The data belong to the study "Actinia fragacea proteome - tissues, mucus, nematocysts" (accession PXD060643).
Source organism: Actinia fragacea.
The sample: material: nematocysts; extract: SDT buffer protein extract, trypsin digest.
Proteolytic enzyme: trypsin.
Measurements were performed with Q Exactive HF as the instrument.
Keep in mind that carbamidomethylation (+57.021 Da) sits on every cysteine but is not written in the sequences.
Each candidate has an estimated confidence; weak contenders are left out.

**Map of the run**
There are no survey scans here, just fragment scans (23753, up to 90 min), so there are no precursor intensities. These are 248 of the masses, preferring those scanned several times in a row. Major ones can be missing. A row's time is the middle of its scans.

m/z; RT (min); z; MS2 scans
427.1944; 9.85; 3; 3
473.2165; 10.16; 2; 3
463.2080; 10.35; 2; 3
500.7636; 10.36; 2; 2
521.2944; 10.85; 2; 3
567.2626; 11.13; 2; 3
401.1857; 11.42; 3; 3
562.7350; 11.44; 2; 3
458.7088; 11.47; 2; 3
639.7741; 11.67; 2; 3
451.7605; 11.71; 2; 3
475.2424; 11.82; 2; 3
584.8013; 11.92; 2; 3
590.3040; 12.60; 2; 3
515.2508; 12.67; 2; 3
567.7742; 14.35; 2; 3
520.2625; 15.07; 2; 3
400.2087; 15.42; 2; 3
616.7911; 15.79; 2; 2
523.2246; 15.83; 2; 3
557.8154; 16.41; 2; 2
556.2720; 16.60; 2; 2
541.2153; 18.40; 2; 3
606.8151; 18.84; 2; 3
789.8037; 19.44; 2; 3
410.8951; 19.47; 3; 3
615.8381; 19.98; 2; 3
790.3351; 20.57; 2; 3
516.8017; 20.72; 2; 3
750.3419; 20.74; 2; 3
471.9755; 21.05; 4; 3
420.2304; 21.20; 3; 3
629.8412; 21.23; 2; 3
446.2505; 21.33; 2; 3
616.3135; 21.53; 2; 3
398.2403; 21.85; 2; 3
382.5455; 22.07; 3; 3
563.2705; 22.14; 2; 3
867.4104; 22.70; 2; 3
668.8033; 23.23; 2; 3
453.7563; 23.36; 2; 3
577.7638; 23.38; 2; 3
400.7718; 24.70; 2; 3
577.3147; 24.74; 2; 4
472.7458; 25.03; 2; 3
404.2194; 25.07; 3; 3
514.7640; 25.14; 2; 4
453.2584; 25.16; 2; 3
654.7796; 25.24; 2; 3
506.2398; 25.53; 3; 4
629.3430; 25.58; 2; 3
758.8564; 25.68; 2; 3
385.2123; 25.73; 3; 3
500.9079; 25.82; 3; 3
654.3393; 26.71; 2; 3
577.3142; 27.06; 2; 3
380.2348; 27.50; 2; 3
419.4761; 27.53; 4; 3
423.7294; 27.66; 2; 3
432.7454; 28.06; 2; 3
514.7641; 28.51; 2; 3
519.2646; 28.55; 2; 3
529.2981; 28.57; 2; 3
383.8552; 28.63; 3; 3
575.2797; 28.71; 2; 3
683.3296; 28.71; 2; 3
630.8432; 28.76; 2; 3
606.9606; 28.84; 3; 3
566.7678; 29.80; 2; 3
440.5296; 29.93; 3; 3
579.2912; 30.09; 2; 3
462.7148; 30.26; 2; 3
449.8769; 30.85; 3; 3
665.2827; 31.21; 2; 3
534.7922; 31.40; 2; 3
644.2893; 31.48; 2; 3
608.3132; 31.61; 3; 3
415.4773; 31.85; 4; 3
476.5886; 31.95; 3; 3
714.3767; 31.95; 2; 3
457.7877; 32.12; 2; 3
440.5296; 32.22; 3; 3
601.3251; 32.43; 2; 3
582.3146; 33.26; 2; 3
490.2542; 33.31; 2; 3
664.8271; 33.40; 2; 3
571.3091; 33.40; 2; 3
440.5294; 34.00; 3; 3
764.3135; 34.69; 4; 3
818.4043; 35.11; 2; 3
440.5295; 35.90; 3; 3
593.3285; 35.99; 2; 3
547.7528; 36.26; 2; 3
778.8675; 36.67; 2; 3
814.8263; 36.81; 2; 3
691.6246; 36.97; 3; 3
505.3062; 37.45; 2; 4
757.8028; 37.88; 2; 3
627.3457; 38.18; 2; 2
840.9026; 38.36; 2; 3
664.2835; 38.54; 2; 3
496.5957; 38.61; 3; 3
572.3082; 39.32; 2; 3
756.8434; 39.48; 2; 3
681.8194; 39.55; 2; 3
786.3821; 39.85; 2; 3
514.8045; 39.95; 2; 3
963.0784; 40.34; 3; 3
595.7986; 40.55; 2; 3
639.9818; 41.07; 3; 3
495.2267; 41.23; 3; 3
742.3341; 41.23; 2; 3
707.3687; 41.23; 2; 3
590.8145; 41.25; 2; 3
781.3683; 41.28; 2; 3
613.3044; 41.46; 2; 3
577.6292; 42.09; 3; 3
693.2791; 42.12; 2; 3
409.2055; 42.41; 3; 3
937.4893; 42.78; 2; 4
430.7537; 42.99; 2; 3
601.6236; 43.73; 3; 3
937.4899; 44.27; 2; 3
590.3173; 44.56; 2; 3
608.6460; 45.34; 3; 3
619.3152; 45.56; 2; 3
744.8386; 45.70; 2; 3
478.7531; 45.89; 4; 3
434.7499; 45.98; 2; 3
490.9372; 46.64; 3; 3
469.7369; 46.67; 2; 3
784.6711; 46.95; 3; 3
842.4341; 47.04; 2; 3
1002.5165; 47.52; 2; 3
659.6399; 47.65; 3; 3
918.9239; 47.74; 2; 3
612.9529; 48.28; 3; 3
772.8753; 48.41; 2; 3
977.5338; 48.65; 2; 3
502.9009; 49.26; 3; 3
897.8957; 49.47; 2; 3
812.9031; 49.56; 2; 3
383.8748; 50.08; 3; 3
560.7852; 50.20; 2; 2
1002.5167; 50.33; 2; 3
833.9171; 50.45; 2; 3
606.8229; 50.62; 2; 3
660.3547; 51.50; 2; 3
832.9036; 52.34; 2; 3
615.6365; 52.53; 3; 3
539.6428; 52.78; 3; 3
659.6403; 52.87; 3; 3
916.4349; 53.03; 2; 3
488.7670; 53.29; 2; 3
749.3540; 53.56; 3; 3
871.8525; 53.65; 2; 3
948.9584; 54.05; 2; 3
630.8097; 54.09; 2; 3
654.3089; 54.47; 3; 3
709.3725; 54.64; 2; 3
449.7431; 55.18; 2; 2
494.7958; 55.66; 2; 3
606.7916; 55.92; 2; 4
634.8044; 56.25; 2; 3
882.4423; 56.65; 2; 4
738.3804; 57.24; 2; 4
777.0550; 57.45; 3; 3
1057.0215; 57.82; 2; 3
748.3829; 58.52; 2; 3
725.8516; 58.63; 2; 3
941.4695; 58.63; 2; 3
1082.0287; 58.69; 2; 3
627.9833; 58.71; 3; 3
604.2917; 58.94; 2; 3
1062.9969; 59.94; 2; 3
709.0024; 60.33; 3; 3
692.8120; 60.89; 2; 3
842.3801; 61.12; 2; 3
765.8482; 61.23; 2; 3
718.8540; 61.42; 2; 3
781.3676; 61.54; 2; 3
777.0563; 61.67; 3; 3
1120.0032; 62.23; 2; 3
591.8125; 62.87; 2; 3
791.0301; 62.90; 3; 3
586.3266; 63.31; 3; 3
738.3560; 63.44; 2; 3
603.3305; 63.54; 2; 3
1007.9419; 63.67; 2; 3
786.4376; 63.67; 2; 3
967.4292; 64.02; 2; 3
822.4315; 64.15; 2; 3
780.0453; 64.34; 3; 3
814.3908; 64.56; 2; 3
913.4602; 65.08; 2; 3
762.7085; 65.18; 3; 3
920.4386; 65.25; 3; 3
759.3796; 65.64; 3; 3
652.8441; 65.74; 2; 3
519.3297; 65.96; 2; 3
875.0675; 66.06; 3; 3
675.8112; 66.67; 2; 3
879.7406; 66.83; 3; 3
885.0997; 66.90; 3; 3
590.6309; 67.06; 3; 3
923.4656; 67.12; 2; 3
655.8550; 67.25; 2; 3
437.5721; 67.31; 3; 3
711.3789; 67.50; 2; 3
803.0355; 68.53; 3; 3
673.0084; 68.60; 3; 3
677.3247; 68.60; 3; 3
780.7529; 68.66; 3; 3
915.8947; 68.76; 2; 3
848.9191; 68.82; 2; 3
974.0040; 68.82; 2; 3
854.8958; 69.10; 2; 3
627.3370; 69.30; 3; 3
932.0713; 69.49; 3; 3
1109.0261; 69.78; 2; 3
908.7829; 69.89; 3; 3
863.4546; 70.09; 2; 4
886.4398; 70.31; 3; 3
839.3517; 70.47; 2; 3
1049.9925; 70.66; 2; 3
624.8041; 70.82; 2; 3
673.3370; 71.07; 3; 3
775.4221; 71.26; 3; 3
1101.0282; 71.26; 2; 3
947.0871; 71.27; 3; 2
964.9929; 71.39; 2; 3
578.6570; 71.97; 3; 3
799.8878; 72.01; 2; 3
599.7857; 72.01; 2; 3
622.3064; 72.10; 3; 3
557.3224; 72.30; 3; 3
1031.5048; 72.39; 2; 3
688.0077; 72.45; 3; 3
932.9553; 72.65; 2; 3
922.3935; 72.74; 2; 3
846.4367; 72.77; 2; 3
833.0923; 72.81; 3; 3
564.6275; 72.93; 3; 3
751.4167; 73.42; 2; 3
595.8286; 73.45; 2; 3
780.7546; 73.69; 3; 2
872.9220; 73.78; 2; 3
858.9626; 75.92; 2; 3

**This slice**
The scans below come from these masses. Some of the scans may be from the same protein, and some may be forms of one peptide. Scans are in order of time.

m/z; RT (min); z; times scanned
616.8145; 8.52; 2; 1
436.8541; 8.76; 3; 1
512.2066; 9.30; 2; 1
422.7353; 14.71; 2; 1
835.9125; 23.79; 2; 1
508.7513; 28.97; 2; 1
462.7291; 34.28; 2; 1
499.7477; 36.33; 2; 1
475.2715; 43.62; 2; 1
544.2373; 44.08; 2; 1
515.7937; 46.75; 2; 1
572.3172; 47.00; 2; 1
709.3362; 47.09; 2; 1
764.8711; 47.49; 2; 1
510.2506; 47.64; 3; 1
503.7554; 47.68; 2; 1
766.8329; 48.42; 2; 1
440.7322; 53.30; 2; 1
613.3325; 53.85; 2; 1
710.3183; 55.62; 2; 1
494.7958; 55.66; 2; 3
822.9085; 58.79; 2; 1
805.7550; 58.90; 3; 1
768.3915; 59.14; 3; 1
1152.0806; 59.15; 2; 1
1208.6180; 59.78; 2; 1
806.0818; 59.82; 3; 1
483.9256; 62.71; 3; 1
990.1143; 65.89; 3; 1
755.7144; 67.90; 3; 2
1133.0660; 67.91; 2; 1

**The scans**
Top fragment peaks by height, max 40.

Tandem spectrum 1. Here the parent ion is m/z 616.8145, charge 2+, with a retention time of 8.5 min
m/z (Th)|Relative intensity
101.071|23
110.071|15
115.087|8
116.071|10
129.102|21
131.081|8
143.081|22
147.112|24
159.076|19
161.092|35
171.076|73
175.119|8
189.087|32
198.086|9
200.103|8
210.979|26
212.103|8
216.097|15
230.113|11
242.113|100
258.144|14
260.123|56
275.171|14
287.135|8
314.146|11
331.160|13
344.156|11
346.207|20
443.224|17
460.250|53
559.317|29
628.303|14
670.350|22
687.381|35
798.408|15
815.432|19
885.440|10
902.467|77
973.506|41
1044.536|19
First choice: TSAASQQVNAQK, probability 0.99
From: Uncharacterized protein LOC116296688 (LOC116296688, A0A6P8HZ90, Actinia tenebrosa)
Matched peaks:
* 101.071 = imm. Q
* 115.087 = int. AA-CO
* 129.102 = y1-H2O
* 131.081 = int. SA-CO
* 143.081 = int. AA
* 147.112 = y1
* 159.076 = int. SA
* 161.092 = a2
* 171.076 = b2-H2O
* 189.087 = b2
* 198.086 = int. SQ-H2O
* 200.103 = int. AQ
* 212.103 = int. SAA-H2O
* 216.097 = int. SQ
* 230.113 = int. SAA
* 242.113 = b3-H2O
* 258.144 = y2-NH3
* 260.123 = b3
* 275.171 = y2
* 287.135 = int. ASQ
* 314.146 = int. NAQ
* 331.160 = b4
* 344.156 = int. SQQ
* 346.207 = y3
* 443.224 = y4-NH3
* 460.250 = y4
* 559.317 = y5
* 670.350 = y6-NH3
* 687.381 = y6
* 798.408 = y7-NH3
* 815.432 = y7
* 885.440 = y8-NH3
* 902.467 = y8
* 973.506 = y9
* 1044.536 = y10

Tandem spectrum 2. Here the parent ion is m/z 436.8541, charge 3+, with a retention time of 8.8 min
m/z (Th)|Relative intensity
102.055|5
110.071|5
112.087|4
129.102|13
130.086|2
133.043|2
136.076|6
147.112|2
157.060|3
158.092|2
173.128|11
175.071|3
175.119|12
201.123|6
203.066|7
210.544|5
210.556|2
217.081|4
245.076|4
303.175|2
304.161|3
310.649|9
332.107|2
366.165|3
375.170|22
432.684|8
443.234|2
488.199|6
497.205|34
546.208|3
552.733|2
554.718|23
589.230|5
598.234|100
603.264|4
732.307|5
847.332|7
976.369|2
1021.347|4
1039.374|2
First choice: ISDEDECRER, probability 0.99
From: a variant or close relative of Uncharacterized protein LOC116296688 (LOC116296688, A0A6P8HZ90, Actinia tenebrosa)
Matched peaks:
* 102.055 = imm. E
* 112.087 = imm. R-NH3
* 133.043 = imm. C(cam)
* 158.092 = y1-NH3
* 173.128 = a2
* 175.071 = int. SD-CO
* 175.119 = y1
* 201.123 = b2
* 203.066 = int. SD
* 217.081 = int. DE-CO
* 245.076 = int. DE
* 304.161 = y2
* 310.649 = y4++
* 332.107 = int. SDE
* 366.165 = y5-H2O++
* 375.170 = y5++
* 432.684 = y6++
* 443.234 = y3-NH3
* 488.199 = y7-H2O++
* 497.205 = y7++
* 546.208 = y8-NH3++
* 554.718 = y8++
* 589.230 = y9-H2O++
* 598.234 = y9++
* 603.264 = y4-NH3
* 732.307 = y5-NH3
* 847.332 = y6-NH3
* 976.369 = y7-NH3

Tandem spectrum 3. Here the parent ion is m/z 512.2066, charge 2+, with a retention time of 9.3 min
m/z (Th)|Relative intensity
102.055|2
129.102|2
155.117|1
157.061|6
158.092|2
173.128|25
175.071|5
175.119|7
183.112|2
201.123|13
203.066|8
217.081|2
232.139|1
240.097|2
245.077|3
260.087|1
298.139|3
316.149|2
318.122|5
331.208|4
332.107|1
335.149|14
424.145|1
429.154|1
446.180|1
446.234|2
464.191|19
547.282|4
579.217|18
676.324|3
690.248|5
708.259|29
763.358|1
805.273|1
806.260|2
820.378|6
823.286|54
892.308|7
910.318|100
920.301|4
First choice: ISDEDECR, probability 0.99
From: Uncharacterized protein LOC116296688 (LOC116296688, A0A6P8HZ90, Actinia tenebrosa)
Matched peaks:
* 102.055 = imm. E
* 158.092 = y1-NH3
* 173.128 = a2
* 175.119 = y1
* 183.112 = b2-H2O
* 201.123 = b2
* 217.081 = int. DE-CO
* 245.077 = int. DE
* 298.139 = b3-H2O
* 316.149 = b3
* 318.122 = y2-NH3
* 332.107 = int. SDE
* 335.149 = y2
* 446.180 = y3-H2O
* 464.191 = y3
* 579.217 = y4
* 690.248 = y5-H2O
* 708.259 = y5
* 805.273 = y6-H2O
* 806.260 = y6-NH3
* 823.286 = y6
* 892.308 = y7-H2O
* 910.318 = y7
Probable second peptide in the scan: SDGSETDVGR (2+, m/z 511.72): b2 203.066, y2 232.139, b3 260.087, y3 331.208, y4 446.234, y5 547.282, y6 676.324, y7 763.358, y8 820.378

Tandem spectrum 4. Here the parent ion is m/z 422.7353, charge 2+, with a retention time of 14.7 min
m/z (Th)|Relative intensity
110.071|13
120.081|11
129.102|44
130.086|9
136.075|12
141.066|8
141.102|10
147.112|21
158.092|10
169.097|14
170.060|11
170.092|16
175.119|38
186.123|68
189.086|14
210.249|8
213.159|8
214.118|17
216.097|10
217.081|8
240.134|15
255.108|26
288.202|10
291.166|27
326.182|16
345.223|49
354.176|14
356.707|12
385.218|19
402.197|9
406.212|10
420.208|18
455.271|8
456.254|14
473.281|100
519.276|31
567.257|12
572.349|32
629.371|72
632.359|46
First choice: GGTGVQGIR, probability 0.99
From: Uncharacterized protein LOC116296688 (LOC116296688, A0A6P8HZ90, Actinia tenebrosa)
Matched peaks:
* 158.092 = y1-NH3
* 175.119 = y1
* 216.097 = b3
* 255.108 = b4-H2O
* 288.202 = y2
* 345.223 = y3
* 354.176 = b5-H2O
* 356.707 = y7-H2O++
* 385.218 = y8-H2O++
* 455.271 = y4-H2O
* 456.254 = y4-NH3
* 473.281 = y4
* 572.349 = y5
* 629.371 = y6

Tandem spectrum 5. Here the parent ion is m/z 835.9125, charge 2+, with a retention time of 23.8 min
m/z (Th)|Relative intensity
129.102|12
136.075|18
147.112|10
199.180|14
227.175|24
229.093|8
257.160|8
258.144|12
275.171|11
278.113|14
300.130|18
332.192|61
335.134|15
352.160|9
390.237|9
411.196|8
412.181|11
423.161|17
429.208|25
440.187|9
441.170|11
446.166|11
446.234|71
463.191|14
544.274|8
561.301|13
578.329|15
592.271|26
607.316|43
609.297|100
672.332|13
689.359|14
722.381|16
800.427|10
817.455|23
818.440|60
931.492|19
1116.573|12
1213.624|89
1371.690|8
First choice: GGNAGTPGQGGNAGSVTLR, probability 0.90
From: a variant or close relative of Uncharacterized protein LOC116296688 (LOC116296688, A0A6P8HZ90, Actinia tenebrosa)
Matched peaks:
* 229.093 = b3
* 300.130 = b4
* 440.187 = b6-H2O
* 441.170 = b6-NH3
* 607.316 = y13++
* 800.427 = y8-NH3
* 817.455 = y8
* 931.492 = y10
* 1116.573 = y12
* 1213.624 = y13
* 1371.690 = y15

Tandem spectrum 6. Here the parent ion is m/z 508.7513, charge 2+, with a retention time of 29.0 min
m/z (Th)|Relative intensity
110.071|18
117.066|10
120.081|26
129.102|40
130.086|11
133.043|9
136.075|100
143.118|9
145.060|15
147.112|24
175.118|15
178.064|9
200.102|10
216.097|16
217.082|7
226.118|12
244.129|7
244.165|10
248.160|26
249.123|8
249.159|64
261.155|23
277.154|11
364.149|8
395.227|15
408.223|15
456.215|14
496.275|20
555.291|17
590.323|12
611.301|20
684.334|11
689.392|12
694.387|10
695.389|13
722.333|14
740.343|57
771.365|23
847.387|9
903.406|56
First choice: IYEDTFTK, probability 0.99
From: Uncharacterized protein LOC116296688 (LOC116296688, A0A6P8HZ90, Actinia tenebrosa)
Matched peaks:
* 120.081 = imm. F
* 129.102 = y1-H2O
* 130.086 = y1-NH3
* 136.075 = imm. Y
* 147.112 = y1
* 217.082 = int. DT
* 248.160 = y2
* 249.123 = int. TF
* 249.159 = a2
* 277.154 = b2
* 364.149 = int. DTF
* 395.227 = y3
* 496.275 = y4
* 611.301 = y5
* 722.333 = y6-H2O
* 740.343 = y6
* 903.406 = y7
Probable second peptide in the scan: SGTSEFFNK (2+, m/z 508.74): b2 145.060, y2 261.155, y3 408.223, y4 555.291, y5 684.334, y6 771.365

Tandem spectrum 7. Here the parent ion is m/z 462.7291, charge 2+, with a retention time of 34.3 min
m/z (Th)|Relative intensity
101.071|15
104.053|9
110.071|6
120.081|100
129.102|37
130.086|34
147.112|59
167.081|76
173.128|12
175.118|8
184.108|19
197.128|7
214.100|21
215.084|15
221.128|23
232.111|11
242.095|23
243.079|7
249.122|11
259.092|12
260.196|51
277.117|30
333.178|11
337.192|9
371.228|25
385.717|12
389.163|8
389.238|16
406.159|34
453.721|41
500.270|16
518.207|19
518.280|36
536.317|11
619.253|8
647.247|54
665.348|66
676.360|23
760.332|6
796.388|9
First choice: QMFEEIK, probability 0.99
From: Uncharacterized protein LOC116296688 (LOC116296688, A0A6P8HZ90, Actinia tenebrosa)
Matched peaks:
* 101.071 = a1
* 104.053 = imm. M
* 120.081 = imm. F
* 129.102 = y1-H2O
* 130.086 = y1-NH3
* 147.112 = y1
* 232.111 = a2
* 242.095 = b2-H2O
* 243.079 = b2-NH3
* 249.122 = int. FE-CO
* 259.092 = int. EE
* 260.196 = y2
* 277.117 = int. FE
* 333.178 = y5++
* 371.228 = y3-H2O
* 389.163 = b3-H2O
* 389.238 = y3
* 406.159 = int. FEE
* 453.721 = precursor-H2O++
* 500.270 = y4-H2O
* 518.207 = b4-H2O
* 518.280 = y4
* 647.247 = b5-H2O
* 665.348 = y5
* 760.332 = b6-H2O
* 796.388 = y6

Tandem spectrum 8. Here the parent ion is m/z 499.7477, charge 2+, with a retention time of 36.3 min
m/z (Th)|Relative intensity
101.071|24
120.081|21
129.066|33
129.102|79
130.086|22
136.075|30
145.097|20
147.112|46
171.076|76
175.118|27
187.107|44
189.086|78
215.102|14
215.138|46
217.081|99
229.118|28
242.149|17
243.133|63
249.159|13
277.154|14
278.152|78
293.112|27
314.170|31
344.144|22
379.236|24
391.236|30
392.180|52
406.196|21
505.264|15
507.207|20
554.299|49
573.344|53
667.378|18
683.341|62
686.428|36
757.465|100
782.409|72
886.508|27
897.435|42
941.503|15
First choice: TDVEYIMK, probability 0.99
From: Uncharacterized protein LOC116296688 (LOC116296688, A0A6P8HZ90, Actinia tenebrosa)
Matched peaks:
* 129.102 = y1-H2O
* 130.086 = y1-NH3
* 136.075 = imm. Y
* 147.112 = y1
* 189.086 = a2
* 217.081 = b2
* 278.152 = y2
* 344.144 = int. DVE
* 391.236 = y3
* 392.180 = int. VEY
* 406.196 = int. EYI
* 505.264 = int. VEYI
* 507.207 = int. DVEY
* 554.299 = y4
* 683.341 = y5
* 782.409 = y6
* 897.435 = y7

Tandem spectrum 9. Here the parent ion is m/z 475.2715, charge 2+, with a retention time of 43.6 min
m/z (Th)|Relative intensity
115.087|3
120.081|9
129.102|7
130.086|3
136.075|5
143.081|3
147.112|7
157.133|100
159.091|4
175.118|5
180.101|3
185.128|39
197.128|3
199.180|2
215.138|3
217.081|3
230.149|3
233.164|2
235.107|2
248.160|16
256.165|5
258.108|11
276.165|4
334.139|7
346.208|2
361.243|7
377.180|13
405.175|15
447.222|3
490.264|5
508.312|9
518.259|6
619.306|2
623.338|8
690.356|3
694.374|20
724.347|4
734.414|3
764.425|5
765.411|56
First choice: ALAADFITK, probability 0.99
From: Dehydrogenase/reductase SDR family member 6 (LOC116290964, A0A6P8HG57, Actinia tenebrosa)
Matched peaks:
* 115.087 = int. AA-CO
* 120.081 = imm. F
* 129.102 = y1-H2O
* 130.086 = y1-NH3
* 143.081 = int. AA
* 147.112 = y1
* 157.133 = a2
* 185.128 = b2
* 197.128 = int. IT-H2O
* 215.138 = int. IT
* 230.149 = y2-H2O
* 248.160 = y2
* 256.165 = b3
* 258.108 = int. AAD
* 334.139 = int. ADF
* 361.243 = y3
* 405.175 = int. AADF
* 447.222 = int. ADFI
* 508.312 = y4
* 623.338 = y5
* 694.374 = y6
* 765.411 = y7

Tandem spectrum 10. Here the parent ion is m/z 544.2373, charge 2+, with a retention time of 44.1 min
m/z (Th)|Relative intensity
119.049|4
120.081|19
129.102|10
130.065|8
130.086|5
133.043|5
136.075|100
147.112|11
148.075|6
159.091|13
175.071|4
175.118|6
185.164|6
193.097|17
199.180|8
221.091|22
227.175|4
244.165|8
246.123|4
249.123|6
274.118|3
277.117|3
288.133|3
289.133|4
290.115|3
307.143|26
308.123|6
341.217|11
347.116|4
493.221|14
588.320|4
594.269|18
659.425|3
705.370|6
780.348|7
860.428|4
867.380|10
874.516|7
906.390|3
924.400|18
First choice: YGSWTWCK, probability 0.99
From: Uncharacterized protein LOC116296688 (LOC116296688, A0A6P8HZ90, Actinia tenebrosa)
Matched peaks:
* 129.102 = y1-H2O
* 130.086 = y1-NH3
* 133.043 = imm. C(cam)
* 136.075 = imm. Y
* 147.112 = y1
* 159.091 = imm. W
* 193.097 = a2
* 221.091 = b2
* 246.123 = int. SW-CO
* 274.118 = int. SW
* 288.133 = int. WT
* 289.133 = y2-H2O
* 290.115 = b3-H2O
* 307.143 = y2
* 308.123 = b3
* 347.116 = int. WC
* 493.221 = y3
* 594.269 = y4
* 780.348 = y5
* 867.380 = y6
* 906.390 = y7-H2O
* 924.400 = y7

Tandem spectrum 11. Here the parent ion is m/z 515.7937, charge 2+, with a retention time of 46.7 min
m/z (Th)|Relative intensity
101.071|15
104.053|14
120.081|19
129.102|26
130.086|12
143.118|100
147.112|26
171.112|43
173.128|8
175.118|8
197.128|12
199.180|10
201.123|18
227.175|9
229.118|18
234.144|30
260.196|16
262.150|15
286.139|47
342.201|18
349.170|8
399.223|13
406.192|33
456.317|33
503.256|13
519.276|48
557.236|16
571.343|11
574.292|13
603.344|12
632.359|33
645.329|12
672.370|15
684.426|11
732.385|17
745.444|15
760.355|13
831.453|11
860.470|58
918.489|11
First choice: AVDLLLGDSK, probability 0.99
From: Uncharacterized protein LOC116296688 (LOC116296688, A0A6P8HZ90, Actinia tenebrosa)
Matched peaks:
* 129.102 = y1-H2O
* 130.086 = y1-NH3
* 143.118 = a2
* 147.112 = y1
* 171.112 = b2
* 199.180 = int. LL-CO
* 201.123 = int. DL-CO
* 227.175 = int. LL
* 229.118 = int. DL
* 234.144 = y2
* 286.139 = b3
* 342.201 = int. DLL
* 349.170 = y3
* 399.223 = b4
* 406.192 = y4
* 519.276 = y5
* 632.359 = y6
* 745.444 = y7
* 860.470 = y8

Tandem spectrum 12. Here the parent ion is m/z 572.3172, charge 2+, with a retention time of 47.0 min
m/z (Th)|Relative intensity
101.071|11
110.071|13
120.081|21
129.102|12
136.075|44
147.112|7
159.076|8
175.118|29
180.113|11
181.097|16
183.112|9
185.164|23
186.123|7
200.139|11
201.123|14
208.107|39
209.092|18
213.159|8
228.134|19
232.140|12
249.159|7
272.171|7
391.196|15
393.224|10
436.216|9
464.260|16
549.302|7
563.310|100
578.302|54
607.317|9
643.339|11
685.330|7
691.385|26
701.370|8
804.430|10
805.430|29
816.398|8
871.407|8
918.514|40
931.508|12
First choice: QPLNINAAFR, probability 0.99
From: Interleukin enhancer-binding factor 2 homolog (LOC116308318, A0A6P8J4K0, Actinia tenebrosa)
Matched peaks:
* 101.071 = a1
* 120.081 = imm. F
* 175.118 = y1
* 200.139 = int. LN-CO
* 208.107 = b2-H2O
* 209.092 = b2-NH3
* 228.134 = int. LN
* 393.224 = y3
* 436.216 = b4-NH3
* 464.260 = y4
* 549.302 = b5-NH3
* 563.310 = precursor-H2O++
* 578.302 = y5
* 691.385 = y6
* 804.430 = b8-H2O
* 805.430 = y7
* 918.514 = y8

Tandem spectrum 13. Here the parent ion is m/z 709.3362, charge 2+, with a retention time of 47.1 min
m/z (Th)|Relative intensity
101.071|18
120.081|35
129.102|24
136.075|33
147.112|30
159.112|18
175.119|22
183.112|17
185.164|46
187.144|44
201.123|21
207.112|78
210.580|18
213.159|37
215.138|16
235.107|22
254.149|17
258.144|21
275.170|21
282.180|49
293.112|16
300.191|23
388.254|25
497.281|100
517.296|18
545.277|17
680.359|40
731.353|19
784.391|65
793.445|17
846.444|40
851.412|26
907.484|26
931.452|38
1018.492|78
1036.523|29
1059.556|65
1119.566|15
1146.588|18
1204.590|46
First choice: SFM[Oxidation]ENIYELQK, probability 0.99
From: a variant or close relative of Uncharacterized protein LOC116296688 (LOC116296688, A0A6P8HZ90, Actinia tenebrosa)
Matched peaks:
* 101.071 = imm. Q
* 120.081 = imm. F
* 129.102 = y1-H2O
* 136.075 = imm. Y
* 147.112 = y1
* 207.112 = a2
* 235.107 = b2
* 258.144 = y2-NH3
* 275.170 = y2
* 388.254 = y3
* 517.296 = y4
* 680.359 = y5
* 793.445 = y6
* 907.484 = y7
* 1036.523 = y8
* 1119.566 = y9-CH4SO

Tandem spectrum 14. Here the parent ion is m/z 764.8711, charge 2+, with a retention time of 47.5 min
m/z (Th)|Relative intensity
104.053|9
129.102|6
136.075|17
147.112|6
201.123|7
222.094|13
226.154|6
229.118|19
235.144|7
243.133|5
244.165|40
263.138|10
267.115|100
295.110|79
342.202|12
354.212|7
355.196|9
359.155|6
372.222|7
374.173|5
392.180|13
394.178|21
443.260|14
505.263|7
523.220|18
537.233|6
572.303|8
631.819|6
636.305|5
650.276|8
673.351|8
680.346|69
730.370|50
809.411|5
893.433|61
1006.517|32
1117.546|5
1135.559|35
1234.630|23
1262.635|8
First choice: MYVELYGTEAQPK, probability 0.99
From: Uncharacterized protein LOC116296688 (LOC116296688, A0A6P8HZ90, Actinia tenebrosa)
Matched peaks:
* 104.053 = imm. M
* 129.102 = y1-H2O
* 136.075 = imm. Y
* 147.112 = y1
* 201.123 = int. VE-CO
* 226.154 = y2-H2O
* 229.118 = int. VE
* 235.144 = int. YV-CO
* 243.133 = int. EL
* 244.165 = y2
* 263.138 = int. YV
* 267.115 = a2
* 295.110 = b2
* 342.202 = int. VEL
* 354.212 = y3-H2O
* 355.196 = y3-NH3
* 359.155 = int. GTEA
* 372.222 = y3
* 392.180 = int. YVE
* 394.178 = b3
* 443.260 = y4
* 505.263 = int. YVEL
* 523.220 = b4
* 572.303 = y5
* 636.305 = b5
* 673.351 = y6
* 730.370 = y7
* 893.433 = y8
* 1006.517 = y9
* 1117.546 = y10-H2O
* 1135.559 = y10
* 1234.630 = y11

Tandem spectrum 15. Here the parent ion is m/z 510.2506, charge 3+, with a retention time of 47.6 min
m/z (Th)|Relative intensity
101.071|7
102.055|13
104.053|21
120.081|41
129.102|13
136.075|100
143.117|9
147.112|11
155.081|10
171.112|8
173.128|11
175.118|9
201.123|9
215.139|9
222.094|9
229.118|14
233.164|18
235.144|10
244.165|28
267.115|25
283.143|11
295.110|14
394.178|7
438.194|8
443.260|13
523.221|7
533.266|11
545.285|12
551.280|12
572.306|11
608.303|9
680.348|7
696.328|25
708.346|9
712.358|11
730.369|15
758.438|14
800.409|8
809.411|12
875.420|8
The same neutral mass as scan 14, in a different charge state and at about the same time. The peaks in common include that scan's b2, b3, b4, y1, y2, y4, y5 and y7.
First choice: MYVELYGTEAQPK, probability 0.99
From: Uncharacterized protein LOC116296688 (LOC116296688, A0A6P8HZ90, Actinia tenebrosa)
Matched peaks:
* 101.071 = imm. Q
* 102.055 = imm. E
* 104.053 = imm. M
* 129.102 = y1-H2O
* 136.075 = imm. Y
* 147.112 = y1
* 201.123 = int. VE-CO
* 229.118 = int. VE
* 244.165 = y2
* 267.115 = a2
* 295.110 = b2
* 394.178 = b3
* 443.260 = y4
* 523.221 = b4
* 572.306 = y5
* 712.358 = y7-H2O
* 730.369 = y7
* 875.420 = y8-H2O

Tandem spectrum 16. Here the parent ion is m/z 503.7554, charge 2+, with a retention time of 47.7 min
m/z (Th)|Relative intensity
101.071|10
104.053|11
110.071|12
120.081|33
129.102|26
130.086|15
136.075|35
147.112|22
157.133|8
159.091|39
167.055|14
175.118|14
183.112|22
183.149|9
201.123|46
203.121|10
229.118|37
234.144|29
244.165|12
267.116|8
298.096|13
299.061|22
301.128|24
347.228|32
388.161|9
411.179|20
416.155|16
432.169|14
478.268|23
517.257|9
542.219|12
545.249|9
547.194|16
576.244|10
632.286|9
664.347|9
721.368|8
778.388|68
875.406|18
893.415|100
First choice: IDGGWMLSK, probability 0.99
From: Dehydrogenase/reductase SDR family member 6 (LOC116290964, A0A6P8HG57, Actinia tenebrosa)
Matched peaks:
* 104.053 = imm. M
* 129.102 = y1-H2O
* 130.086 = y1-NH3
* 147.112 = y1
* 159.091 = imm. W
* 201.123 = a2
* 229.118 = b2
* 234.144 = y2
* 301.128 = int. GGW
* 347.228 = y3
* 416.155 = int. DGGW
* 432.169 = int. GGWM
* 478.268 = y4
* 664.347 = y5
* 721.368 = y6
* 778.388 = y7
* 875.406 = y8-H2O
* 893.415 = y8

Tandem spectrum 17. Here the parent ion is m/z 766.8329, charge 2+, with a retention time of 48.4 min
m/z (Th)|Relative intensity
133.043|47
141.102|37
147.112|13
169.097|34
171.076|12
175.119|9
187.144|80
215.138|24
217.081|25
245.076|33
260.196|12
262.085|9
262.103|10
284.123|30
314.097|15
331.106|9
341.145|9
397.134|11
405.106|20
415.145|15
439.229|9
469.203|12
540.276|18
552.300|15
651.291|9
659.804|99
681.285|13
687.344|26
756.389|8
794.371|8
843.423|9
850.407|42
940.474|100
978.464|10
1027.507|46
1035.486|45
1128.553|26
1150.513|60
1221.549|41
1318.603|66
First choice: DECTSPSGFYELK, probability 0.99
From: Uncharacterized protein LOC116296688 (LOC116296688, A0A6P8HZ90, Actinia tenebrosa)
Matched peaks:
* 133.043 = imm. C(cam)
* 147.112 = y1
* 217.081 = a2
* 245.076 = b2
* 260.196 = y2
* 405.106 = b3
* 552.300 = y4
* 681.285 = int. PSGFYE
* 756.389 = y6
* 843.423 = y7
* 940.474 = y8
* 1027.507 = y9
* 1128.553 = y10
Probable second peptide in the scan: TIPADGQYFTYTR (2+, m/z 766.87): y1 175.119, b2 215.138, y3 439.229, y4 540.276, y5 687.344, y6 850.407, y7 978.464, y8 1035.486, y9 1150.513, y10 1221.549, y11 1318.603

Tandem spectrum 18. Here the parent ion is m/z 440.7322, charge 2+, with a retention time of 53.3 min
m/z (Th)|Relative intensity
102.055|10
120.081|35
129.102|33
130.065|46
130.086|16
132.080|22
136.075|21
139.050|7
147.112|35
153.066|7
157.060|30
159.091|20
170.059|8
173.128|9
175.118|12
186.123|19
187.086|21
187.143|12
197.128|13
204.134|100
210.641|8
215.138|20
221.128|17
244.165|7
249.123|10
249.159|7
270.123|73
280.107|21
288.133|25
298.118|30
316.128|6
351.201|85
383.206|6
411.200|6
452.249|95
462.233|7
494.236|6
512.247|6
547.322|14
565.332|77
First choice: EWLTFGK, probability 0.99
From: Uncharacterized protein LOC116296688 (LOC116296688, A0A6P8HZ90, Actinia tenebrosa)
Matched peaks:
* 102.055 = a1
* 120.081 = imm. F
* 129.102 = y1-H2O
* 130.086 = y1-NH3
* 147.112 = y1
* 159.091 = imm. W
* 186.123 = y2-H2O
* 187.143 = int. LT-CO
* 197.128 = int. LT-H2O
* 204.134 = y2
* 215.138 = int. LT
* 221.128 = int. TF-CO
* 249.123 = int. TF
* 288.133 = a2
* 298.118 = b2-H2O
* 316.128 = b2
* 351.201 = y3
* 411.200 = b3-H2O
* 452.249 = y4
* 512.247 = b4-H2O
* 547.322 = y5-H2O
* 565.332 = y5

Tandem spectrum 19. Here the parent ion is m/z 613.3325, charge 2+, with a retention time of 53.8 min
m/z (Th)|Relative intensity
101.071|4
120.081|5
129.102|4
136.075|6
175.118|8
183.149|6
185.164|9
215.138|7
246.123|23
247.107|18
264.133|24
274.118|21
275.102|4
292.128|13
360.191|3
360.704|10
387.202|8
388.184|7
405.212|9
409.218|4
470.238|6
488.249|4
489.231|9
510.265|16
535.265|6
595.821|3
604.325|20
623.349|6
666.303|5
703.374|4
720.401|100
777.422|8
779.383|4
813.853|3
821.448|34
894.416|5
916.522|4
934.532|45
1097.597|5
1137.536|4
First choice: QYLTPITSFR, probability 0.99
From: a variant or close relative of Uncharacterized protein LOC116296688 (LOC116296688, A0A6P8HZ90, Actinia tenebrosa)
Matched peaks:
* 101.071 = a1
* 120.081 = imm. F
* 136.075 = imm. Y
* 175.118 = y1
* 215.138 = int. LT
* 264.133 = a2
* 274.118 = b2-H2O
* 275.102 = b2-NH3
* 292.128 = b2
* 360.704 = y6++
* 387.202 = b3-H2O
* 388.184 = b3-NH3
* 405.212 = b3
* 409.218 = y3
* 488.249 = b4-H2O
* 489.231 = b4-NH3
* 510.265 = y4
* 604.325 = precursor-H2O++
* 623.349 = y5
* 703.374 = y6-NH3
* 720.401 = y6
* 821.448 = y7
* 916.522 = y8-H2O
* 934.532 = y8
* 1097.597 = y9

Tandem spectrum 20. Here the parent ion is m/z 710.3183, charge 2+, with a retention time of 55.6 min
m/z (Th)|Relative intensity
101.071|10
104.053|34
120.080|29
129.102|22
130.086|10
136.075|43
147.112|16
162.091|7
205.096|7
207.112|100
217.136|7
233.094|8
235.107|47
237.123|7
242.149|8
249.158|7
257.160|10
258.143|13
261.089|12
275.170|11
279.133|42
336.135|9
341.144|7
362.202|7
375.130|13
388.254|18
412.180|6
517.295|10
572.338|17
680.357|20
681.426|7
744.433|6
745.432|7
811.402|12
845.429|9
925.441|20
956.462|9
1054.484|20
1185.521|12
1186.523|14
First choice: SFMENMYELQK, probability 0.99
From: Uncharacterized protein LOC116296688 (LOC116296688, A0A6P8HZ90, Actinia tenebrosa)
Matched peaks:
* 101.071 = imm. Q
* 104.053 = imm. M
* 120.080 = imm. F
* 129.102 = y1-H2O
* 130.086 = y1-NH3
* 136.075 = imm. Y
* 147.112 = y1
* 207.112 = a2
* 233.094 = int. ME-CO
* 235.107 = b2
* 242.149 = int. LQ
* 257.160 = y2-H2O
* 258.143 = y2-NH3
* 261.089 = int. ME
* 275.170 = y2
* 375.130 = int. MEN
* 388.254 = y3
* 517.295 = y4
* 680.357 = y5
* 811.402 = y6
* 925.441 = y7
* 1054.484 = y8
* 1185.521 = y9
* 1186.523 = y9 isotope

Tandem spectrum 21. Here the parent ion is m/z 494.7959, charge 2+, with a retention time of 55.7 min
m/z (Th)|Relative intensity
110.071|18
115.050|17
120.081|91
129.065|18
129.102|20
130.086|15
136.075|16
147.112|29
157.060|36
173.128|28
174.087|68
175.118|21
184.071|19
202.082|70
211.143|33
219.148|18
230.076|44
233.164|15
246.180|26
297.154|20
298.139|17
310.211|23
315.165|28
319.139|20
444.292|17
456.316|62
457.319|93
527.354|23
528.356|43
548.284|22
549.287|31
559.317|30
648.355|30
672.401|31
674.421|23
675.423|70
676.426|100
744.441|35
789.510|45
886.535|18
First choice: NSLFAPLVK, probability 0.99
From: Uncharacterized protein LOC116296688 (LOC116296688, A0A6P8HZ90, Actinia tenebrosa)
Matched peaks:
* 120.081 = imm. F
* 129.102 = y1-H2O
* 130.086 = y1-NH3
* 147.112 = y1
* 174.087 = a2
* 184.071 = b2-H2O
* 202.082 = b2
* 246.180 = y2
* 297.154 = b3-H2O
* 298.139 = b3-NH3
* 310.211 = int. PLV
* 315.165 = b3
* 456.316 = y4
* 527.354 = y5
* 674.421 = y6

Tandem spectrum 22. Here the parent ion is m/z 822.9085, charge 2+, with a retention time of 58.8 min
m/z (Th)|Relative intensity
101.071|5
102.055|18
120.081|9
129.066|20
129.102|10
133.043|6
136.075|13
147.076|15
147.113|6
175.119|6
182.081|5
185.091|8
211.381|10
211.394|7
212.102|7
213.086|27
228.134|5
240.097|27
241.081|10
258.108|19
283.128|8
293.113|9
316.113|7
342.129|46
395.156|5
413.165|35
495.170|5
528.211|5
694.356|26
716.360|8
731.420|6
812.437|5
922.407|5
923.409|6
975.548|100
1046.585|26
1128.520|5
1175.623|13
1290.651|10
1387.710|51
First choice: EQPDEAPFTQELLK, probability 0.99
From: Interleukin enhancer-binding factor 2 homolog (LOC116308318, A0A6P8J4K0, Actinia tenebrosa)
Matched peaks:
* 101.071 = imm. Q
* 102.055 = a1
* 120.081 = imm. F
* 129.102 = y1-H2O
* 147.113 = y1
* 185.091 = int. PD-CO
* 213.086 = int. PD
* 240.097 = b2-H2O
* 241.081 = b2-NH3
* 258.108 = b2
* 316.113 = int. DEA
* 342.129 = int. PDE
* 413.165 = int. PDEA
* 694.356 = y12++
* 716.360 = int. PFTQEL
* 731.420 = y6
* 975.548 = y8
* 1046.585 = y9
* 1175.623 = y10
* 1290.651 = y11
* 1387.710 = y12

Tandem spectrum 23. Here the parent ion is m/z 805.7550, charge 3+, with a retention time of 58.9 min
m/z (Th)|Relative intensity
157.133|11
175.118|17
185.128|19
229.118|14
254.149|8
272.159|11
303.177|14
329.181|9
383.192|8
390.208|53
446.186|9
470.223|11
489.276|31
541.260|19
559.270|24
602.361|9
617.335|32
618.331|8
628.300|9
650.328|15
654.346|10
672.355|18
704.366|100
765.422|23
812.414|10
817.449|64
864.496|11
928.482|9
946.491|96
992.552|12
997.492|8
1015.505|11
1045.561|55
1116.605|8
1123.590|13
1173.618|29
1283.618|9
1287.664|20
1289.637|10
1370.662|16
First choice: IASESALGTGQLNGAVELSQVSQR, probability 0.99
From: a variant or close relative of Uncharacterized protein LOC116296688 (LOC116296688, A0A6P8HZ90, Actinia tenebrosa)
Matched peaks:
* 157.133 = a2
* 175.118 = y1
* 185.128 = b2
* 229.118 = int. VE
* 254.149 = b3-H2O
* 272.159 = b3
* 303.177 = y2
* 329.181 = int. LSQ
* 383.192 = b4-H2O
* 390.208 = y3
* 470.223 = b5-H2O
* 489.276 = y4
* 541.260 = b6-H2O
* 559.270 = b6
* 617.335 = y5
* 654.346 = b7-H2O
* 672.355 = b7
* 704.366 = y6
* 812.414 = b9-H2O
* 817.449 = y7
* 928.482 = y8-H2O
* 946.491 = y8
* 997.492 = b11-H2O
* 1015.505 = b11
* 1045.561 = y9
* 1116.605 = y10
* 1173.618 = y11
* 1287.664 = y12

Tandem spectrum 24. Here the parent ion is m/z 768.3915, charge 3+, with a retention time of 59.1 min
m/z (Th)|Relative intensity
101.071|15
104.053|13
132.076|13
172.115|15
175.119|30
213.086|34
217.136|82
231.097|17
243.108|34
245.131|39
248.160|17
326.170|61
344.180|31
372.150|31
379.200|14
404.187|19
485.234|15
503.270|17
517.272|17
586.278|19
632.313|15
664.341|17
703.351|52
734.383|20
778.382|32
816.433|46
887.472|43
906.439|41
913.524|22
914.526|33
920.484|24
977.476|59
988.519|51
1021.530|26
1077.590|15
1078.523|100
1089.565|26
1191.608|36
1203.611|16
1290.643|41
First choice: NQELTPTLQEQTSVQNLMTK, probability 0.90
From: Interleukin enhancer-binding factor 2 homolog (LOC116308318, A0A6P8J4K0, Actinia tenebrosa)
Matched peaks:
* 101.071 = imm. Q
* 104.053 = imm. M
* 243.108 = b2
* 248.160 = y2
* 326.170 = int. ELT-H2O
* 344.180 = int. ELT
* 372.150 = b3
* 379.200 = y3
* 485.234 = b4
* 586.278 = b5
* 734.383 = y6
* 816.433 = y7-NH3
* 920.484 = y8
* 1021.530 = y9

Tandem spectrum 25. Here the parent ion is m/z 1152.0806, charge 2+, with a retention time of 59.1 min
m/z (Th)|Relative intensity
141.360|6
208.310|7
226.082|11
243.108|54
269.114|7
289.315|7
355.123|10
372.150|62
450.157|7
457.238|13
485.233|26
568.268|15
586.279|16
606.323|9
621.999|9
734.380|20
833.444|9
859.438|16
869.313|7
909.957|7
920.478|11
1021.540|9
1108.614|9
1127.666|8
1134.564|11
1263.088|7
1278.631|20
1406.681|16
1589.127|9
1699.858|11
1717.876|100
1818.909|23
The same neutral mass as scan 24, at another charge and at about the same time. Shared peaks include that scan's b2, b3, b4, b5, y6, y8 and y9.
First choice: NQELTPTLQEQTSVQNLMTK, probability 0.99
From: Interleukin enhancer-binding factor 2 homolog (LOC116308318, A0A6P8J4K0, Actinia tenebrosa)
Matched peaks:
* 226.082 = b2-NH3
* 243.108 = b2
* 355.123 = b3-NH3
* 372.150 = b3
* 457.238 = a4
* 485.233 = b4
* 568.268 = b5-H2O
* 586.279 = b5
* 606.323 = y5
* 734.380 = y6
* 833.444 = y7
* 859.438 = y15++
* 909.957 = y16++
* 920.478 = y8
* 1021.540 = y9
* 1278.631 = y11
* 1406.681 = y12
* 1699.858 = y15-H2O
* 1717.876 = y15
* 1818.909 = y16

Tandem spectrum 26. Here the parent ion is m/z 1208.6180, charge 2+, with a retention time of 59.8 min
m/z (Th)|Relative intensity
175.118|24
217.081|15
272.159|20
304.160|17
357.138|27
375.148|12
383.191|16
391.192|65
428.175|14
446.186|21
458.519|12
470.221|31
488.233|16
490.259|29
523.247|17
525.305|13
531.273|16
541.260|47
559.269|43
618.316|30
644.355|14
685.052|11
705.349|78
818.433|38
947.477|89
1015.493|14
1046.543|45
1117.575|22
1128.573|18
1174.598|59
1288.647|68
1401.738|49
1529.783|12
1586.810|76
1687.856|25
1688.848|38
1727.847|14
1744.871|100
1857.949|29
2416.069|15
Compared with scan 23, the neutral mass is about 0.98 Da heavier. The peaks in common include that scan's b3, b6, b11 and y1. Shifted by that mass: scan 23's y2 to 304.160, y3 to 391.192, y4 to 490.259, y5 to 618.316, y6 to 705.349.
First choice: IASESALGTGQLNGAVELSQVSQ[Deamidated]R, probability 0.99
From: a variant or close relative of Uncharacterized protein LOC116296688 (LOC116296688, A0A6P8HZ90, Actinia tenebrosa)
Matched peaks:
* 175.118 = y1
* 217.081 = int. SE
* 272.159 = b3
* 304.160 = y2
* 375.148 = int. ASES
* 383.191 = b4-H2O
* 391.192 = y3
* 470.221 = b5-H2O
* 488.233 = b5
* 490.259 = y4
* 531.273 = a6
* 541.260 = b6-H2O
* 559.269 = b6
* 618.316 = y5
* 705.349 = y6
* 818.433 = y7
* 947.477 = y8
* 1015.493 = b11
* 1046.543 = y9
* 1117.575 = y10
* 1128.573 = b12
* 1174.598 = y11
* 1288.647 = y12
* 1401.738 = y13
* 1529.783 = y14
* 1586.810 = y15
* 1687.856 = y16
* 1688.848 = y16 isotope
* 1727.847 = y17-NH3
* 1744.871 = y17
* 1857.949 = y18

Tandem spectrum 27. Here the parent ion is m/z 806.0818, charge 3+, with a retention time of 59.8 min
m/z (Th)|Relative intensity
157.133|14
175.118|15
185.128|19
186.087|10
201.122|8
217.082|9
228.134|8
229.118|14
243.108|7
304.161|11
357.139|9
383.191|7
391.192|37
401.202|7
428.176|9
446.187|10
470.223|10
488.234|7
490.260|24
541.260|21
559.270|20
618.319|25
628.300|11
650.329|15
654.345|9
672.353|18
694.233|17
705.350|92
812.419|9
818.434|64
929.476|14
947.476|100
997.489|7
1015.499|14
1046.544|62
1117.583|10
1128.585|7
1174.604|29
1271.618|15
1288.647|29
Same neutral mass as scan 26, in a different charge state and at about the same time. Recurring here: scan 26's y5, y6, y7, y8, y9, y10, y11 and y12.
First choice: IASESALGTGQLNGAVELSQVSQ[Deamidated]R, probability 0.99
From: a variant or close relative of Uncharacterized protein LOC116296688 (LOC116296688, A0A6P8HZ90, Actinia tenebrosa)
Matched peaks:
* 157.133 = a2
* 175.118 = y1
* 185.128 = b2
* 186.087 = int. GQ
* 201.122 = int. LS
* 217.082 = int. SE
* 228.134 = int. LN
* 229.118 = int. VE
* 243.108 = int. NGA
* 304.161 = y2
* 383.191 = b4-H2O
* 391.192 = y3
* 401.202 = b4
* 470.223 = b5-H2O
* 488.234 = b5
* 490.260 = y4
* 541.260 = b6-H2O
* 559.270 = b6
* 618.319 = y5
* 654.345 = b7-H2O
* 672.353 = b7
* 705.350 = y6
* 812.419 = b9-H2O
* 818.434 = y7
* 929.476 = y18++
* 947.476 = y8
* 997.489 = b11-H2O
* 1015.499 = b11
* 1046.544 = y9
* 1117.583 = y10
* 1128.585 = b12
* 1174.604 = y11
* 1271.618 = y12-NH3
* 1288.647 = y12

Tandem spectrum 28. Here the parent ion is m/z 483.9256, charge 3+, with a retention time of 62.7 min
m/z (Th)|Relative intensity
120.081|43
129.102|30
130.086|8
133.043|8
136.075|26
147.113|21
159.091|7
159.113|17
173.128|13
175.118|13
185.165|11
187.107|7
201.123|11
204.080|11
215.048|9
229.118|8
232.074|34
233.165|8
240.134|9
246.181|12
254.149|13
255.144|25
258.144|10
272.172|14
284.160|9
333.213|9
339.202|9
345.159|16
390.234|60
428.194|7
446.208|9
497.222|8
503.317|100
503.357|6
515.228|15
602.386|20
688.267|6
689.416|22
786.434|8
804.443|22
First choice: ACLTSLDSVIGSVK, probability 0.99
From: Uncharacterized protein LOC116296688 (LOC116296688, A0A6P8HZ90, Actinia tenebrosa)
Matched peaks:
* 129.102 = y1-H2O
* 130.086 = y1-NH3
* 133.043 = imm. C(cam)
* 147.113 = y1
* 173.128 = int. SL-CO
* 187.107 = y4-NH3++
* 201.123 = int. SL
* 204.080 = a2
* 229.118 = int. LD
* 232.074 = b2
* 240.134 = int. IGS-H2O
* 246.181 = y2
* 258.144 = int. IGS
* 333.213 = y3
* 345.159 = b3
* 390.234 = y4
* 428.194 = b4-H2O
* 446.208 = b4
* 503.317 = y5
* 515.228 = b5-H2O
* 602.386 = y6
* 689.416 = y7
* 786.434 = y8-H2O
* 804.443 = y8

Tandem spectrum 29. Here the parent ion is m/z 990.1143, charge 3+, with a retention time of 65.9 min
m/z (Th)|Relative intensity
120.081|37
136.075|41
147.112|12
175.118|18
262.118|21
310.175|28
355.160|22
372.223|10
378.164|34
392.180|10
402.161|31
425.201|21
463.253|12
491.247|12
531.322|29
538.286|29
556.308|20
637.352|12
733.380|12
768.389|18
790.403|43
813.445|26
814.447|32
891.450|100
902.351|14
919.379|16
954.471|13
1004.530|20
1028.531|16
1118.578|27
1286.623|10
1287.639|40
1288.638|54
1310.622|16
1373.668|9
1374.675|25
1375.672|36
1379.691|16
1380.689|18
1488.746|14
First choice: ADNTPAADYPMQANEGGFNITGSDGSLVR, probability 0.90
From: Interleukin enhancer-binding factor 2 homolog (LOC116308318, A0A6P8J4K0, Actinia tenebrosa)
Matched peaks:
* 120.081 = imm. F
* 136.075 = imm. Y
* 175.118 = y1
* 262.118 = int. FN
* 355.160 = int. PAAD
* 402.161 = b4
* 531.322 = y5
* 733.380 = y7
* 790.403 = y8
* 891.450 = y9
* 902.351 = b9-NH3
* 919.379 = b9
* 1004.530 = y10
* 1118.578 = y11
* 1379.691 = y14
* 1380.689 = y14 isotope

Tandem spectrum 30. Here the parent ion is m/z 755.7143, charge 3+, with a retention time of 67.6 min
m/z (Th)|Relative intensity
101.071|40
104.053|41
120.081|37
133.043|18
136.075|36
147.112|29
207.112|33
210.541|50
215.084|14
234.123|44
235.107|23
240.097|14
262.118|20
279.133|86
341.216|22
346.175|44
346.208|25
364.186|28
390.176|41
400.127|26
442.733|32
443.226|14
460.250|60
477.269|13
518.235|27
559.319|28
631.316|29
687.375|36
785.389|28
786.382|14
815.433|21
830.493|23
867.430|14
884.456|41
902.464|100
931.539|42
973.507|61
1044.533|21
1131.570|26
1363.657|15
Against scan 1, the neutral mass is about 1032.51 Da heavier. Recurring here: that scan's y1, y3, y4, y5, y6, y7, y9 and y10. Moved by the same mass: scan 1's b4 to 1363.657 (b13 here).
First choice: NFQQIATVMTSAASQQVNAQK, probability 0.99
From: Uncharacterized protein LOC116296688 (LOC116296688, A0A6P8HZ90, Actinia tenebrosa)
Matched peaks:
* 101.071 = imm. Q
* 104.053 = imm. M
* 120.081 = imm. F
* 147.112 = y1
* 234.123 = a2
* 262.118 = b2
* 346.208 = y3
* 390.176 = b3
* 442.733 = y8-H2O++
* 443.226 = y4-NH3
* 460.250 = y4
* 518.235 = b4
* 559.319 = y5
* 631.316 = b5
* 687.375 = y6
* 785.389 = b7-H2O
* 786.382 = b7-NH3
* 815.433 = y7
* 884.456 = b8-H2O
* 902.464 = b8
* 973.507 = y9
* 1044.533 = y10
* 1131.570 = y11
* 1363.657 = b13

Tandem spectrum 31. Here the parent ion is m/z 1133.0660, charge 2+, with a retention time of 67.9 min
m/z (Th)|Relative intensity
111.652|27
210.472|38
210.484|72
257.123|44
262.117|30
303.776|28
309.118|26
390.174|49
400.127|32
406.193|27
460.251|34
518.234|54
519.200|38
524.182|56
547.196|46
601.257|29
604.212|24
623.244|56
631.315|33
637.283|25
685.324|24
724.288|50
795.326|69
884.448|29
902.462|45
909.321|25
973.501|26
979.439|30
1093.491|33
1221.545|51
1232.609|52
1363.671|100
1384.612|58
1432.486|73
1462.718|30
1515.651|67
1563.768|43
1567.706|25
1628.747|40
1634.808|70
The same neutral mass as scan 30, in a different charge state and at about the same time. The peaks in common include that scan's b2, b3, b4, b5, b8, b13, y4 and y9.
First choice: NFQQIATVMTSAASQQVNAQK, probability 0.99
From: Uncharacterized protein LOC116296688 (LOC116296688, A0A6P8HZ90, Actinia tenebrosa)
Matched peaks:
* 262.117 = b2
* 390.174 = b3
* 460.251 = y4
* 518.234 = b4
* 631.315 = b5
* 685.324 = b6-NH3
* 884.448 = b8-H2O
* 902.462 = b8
* 973.501 = y9
* 1232.609 = y12
* 1363.671 = b13
* 1462.718 = y14
* 1563.768 = y15
* 1634.808 = y16

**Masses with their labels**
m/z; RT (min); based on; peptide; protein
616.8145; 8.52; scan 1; TSAASQQVNAQK; Uncharacterized protein LOC116296688 (A0A6P8HZ90)
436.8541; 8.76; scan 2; ISDEDECRER; a variant or close relative of Uncharacterized protein LOC116296688 (A0A6P8HZ90)
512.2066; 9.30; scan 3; ISDEDECR; Uncharacterized protein LOC116296688 (A0A6P8HZ90)
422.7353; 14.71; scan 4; GGTGVQGIR; Uncharacterized protein LOC116296688 (A0A6P8HZ90)
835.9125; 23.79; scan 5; GGNAGTPGQGGNAGSVTLR; a variant or close relative of Uncharacterized protein LOC116296688 (A0A6P8HZ90)
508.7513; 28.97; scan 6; IYEDTFTK; Uncharacterized protein LOC116296688 (A0A6P8HZ90)
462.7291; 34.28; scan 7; QMFEEIK; Uncharacterized protein LOC116296688 (A0A6P8HZ90)
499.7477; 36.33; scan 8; TDVEYIMK; Uncharacterized protein LOC116296688 (A0A6P8HZ90)
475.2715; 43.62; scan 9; ALAADFITK; Dehydrogenase/reductase SDR family member 6 (A0A6P8HG57)
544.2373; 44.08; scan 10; YGSWTWCK; Uncharacterized protein LOC116296688 (A0A6P8HZ90)
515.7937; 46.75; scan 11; AVDLLLGDSK; Uncharacterized protein LOC116296688 (A0A6P8HZ90)
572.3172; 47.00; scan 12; QPLNINAAFR; Interleukin enhancer-binding factor 2 homolog (A0A6P8J4K0)
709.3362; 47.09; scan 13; SFM[Oxidation]ENIYELQK; a variant or close relative of Uncharacterized protein LOC116296688 (A0A6P8HZ90)
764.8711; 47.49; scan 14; MYVELYGTEAQPK; Uncharacterized protein LOC116296688 (A0A6P8HZ90)
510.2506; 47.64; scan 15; MYVELYGTEAQPK; Uncharacterized protein LOC116296688 (A0A6P8HZ90)
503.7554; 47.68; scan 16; IDGGWMLSK; Dehydrogenase/reductase SDR family member 6 (A0A6P8HG57)
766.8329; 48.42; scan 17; DECTSPSGFYELK; Uncharacterized protein LOC116296688 (A0A6P8HZ90)
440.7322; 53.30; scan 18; EWLTFGK; Uncharacterized protein LOC116296688 (A0A6P8HZ90)
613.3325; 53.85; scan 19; QYLTPITSFR; a variant or close relative of Uncharacterized protein LOC116296688 (A0A6P8HZ90)
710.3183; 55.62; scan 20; SFMENMYELQK; Uncharacterized protein LOC116296688 (A0A6P8HZ90)
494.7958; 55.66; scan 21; NSLFAPLVK; Uncharacterized protein LOC116296688 (A0A6P8HZ90)
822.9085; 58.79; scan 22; EQPDEAPFTQELLK; Interleukin enhancer-binding factor 2 homolog (A0A6P8J4K0)
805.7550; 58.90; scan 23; IASESALGTGQLNGAVELSQVSQR; a variant or close relative of Uncharacterized protein LOC116296688 (A0A6P8HZ90)
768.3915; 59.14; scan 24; NQELTPTLQEQTSVQNLMTK; Interleukin enhancer-binding factor 2 homolog (A0A6P8J4K0)
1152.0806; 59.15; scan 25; NQELTPTLQEQTSVQNLMTK; Interleukin enhancer-binding factor 2 homolog (A0A6P8J4K0)
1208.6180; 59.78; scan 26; IASESALGTGQLNGAVELSQVSQ[Deamidated]R; a variant or close relative of Uncharacterized protein LOC116296688 (A0A6P8HZ90)
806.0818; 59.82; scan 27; IASESALGTGQLNGAVELSQVSQ[Deamidated]R; a variant or close relative of Uncharacterized protein LOC116296688 (A0A6P8HZ90)
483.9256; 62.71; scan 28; ACLTSLDSVIGSVK; Uncharacterized protein LOC116296688 (A0A6P8HZ90)
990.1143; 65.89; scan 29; ADNTPAADYPMQANEGGFNITGSDGSLVR; Interleukin enhancer-binding factor 2 homolog (A0A6P8J4K0)
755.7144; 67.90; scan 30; NFQQIATVMTSAASQQVNAQK; Uncharacterized protein LOC116296688 (A0A6P8HZ90)
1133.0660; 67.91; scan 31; NFQQIATVMTSAASQQVNAQK; Uncharacterized protein LOC116296688 (A0A6P8HZ90)

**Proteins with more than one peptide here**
- Scans 1, 2, 3, 4, 5, 6, 7, 8, 10, 11, 13, 14, 15, 17, 18, 19, 20, 21, 23, 26, 27, 28, 30 and 31: 20 peptides of Uncharacterized protein LOC116296688 (LOC116296688, A0A6P8HZ90, Actinia tenebrosa) or of its close relatives.
- Scans 9 and 16: 2 peptides of Dehydrogenase/reductase SDR family member 6 (LOC116290964, A0A6P8HG57, Actinia tenebrosa). These scans cover residues 167-175 and 246-254 of its 254 residues.
- Scans 12, 22, 24, 25 and 29: 4 peptides of Interleukin enhancer-binding factor 2 homolog (LOC116308318, A0A6P8J4K0, Actinia tenebrosa). These scans cover residues 48-61, 63-82, 154-182 and 268-277 of its 406 residues.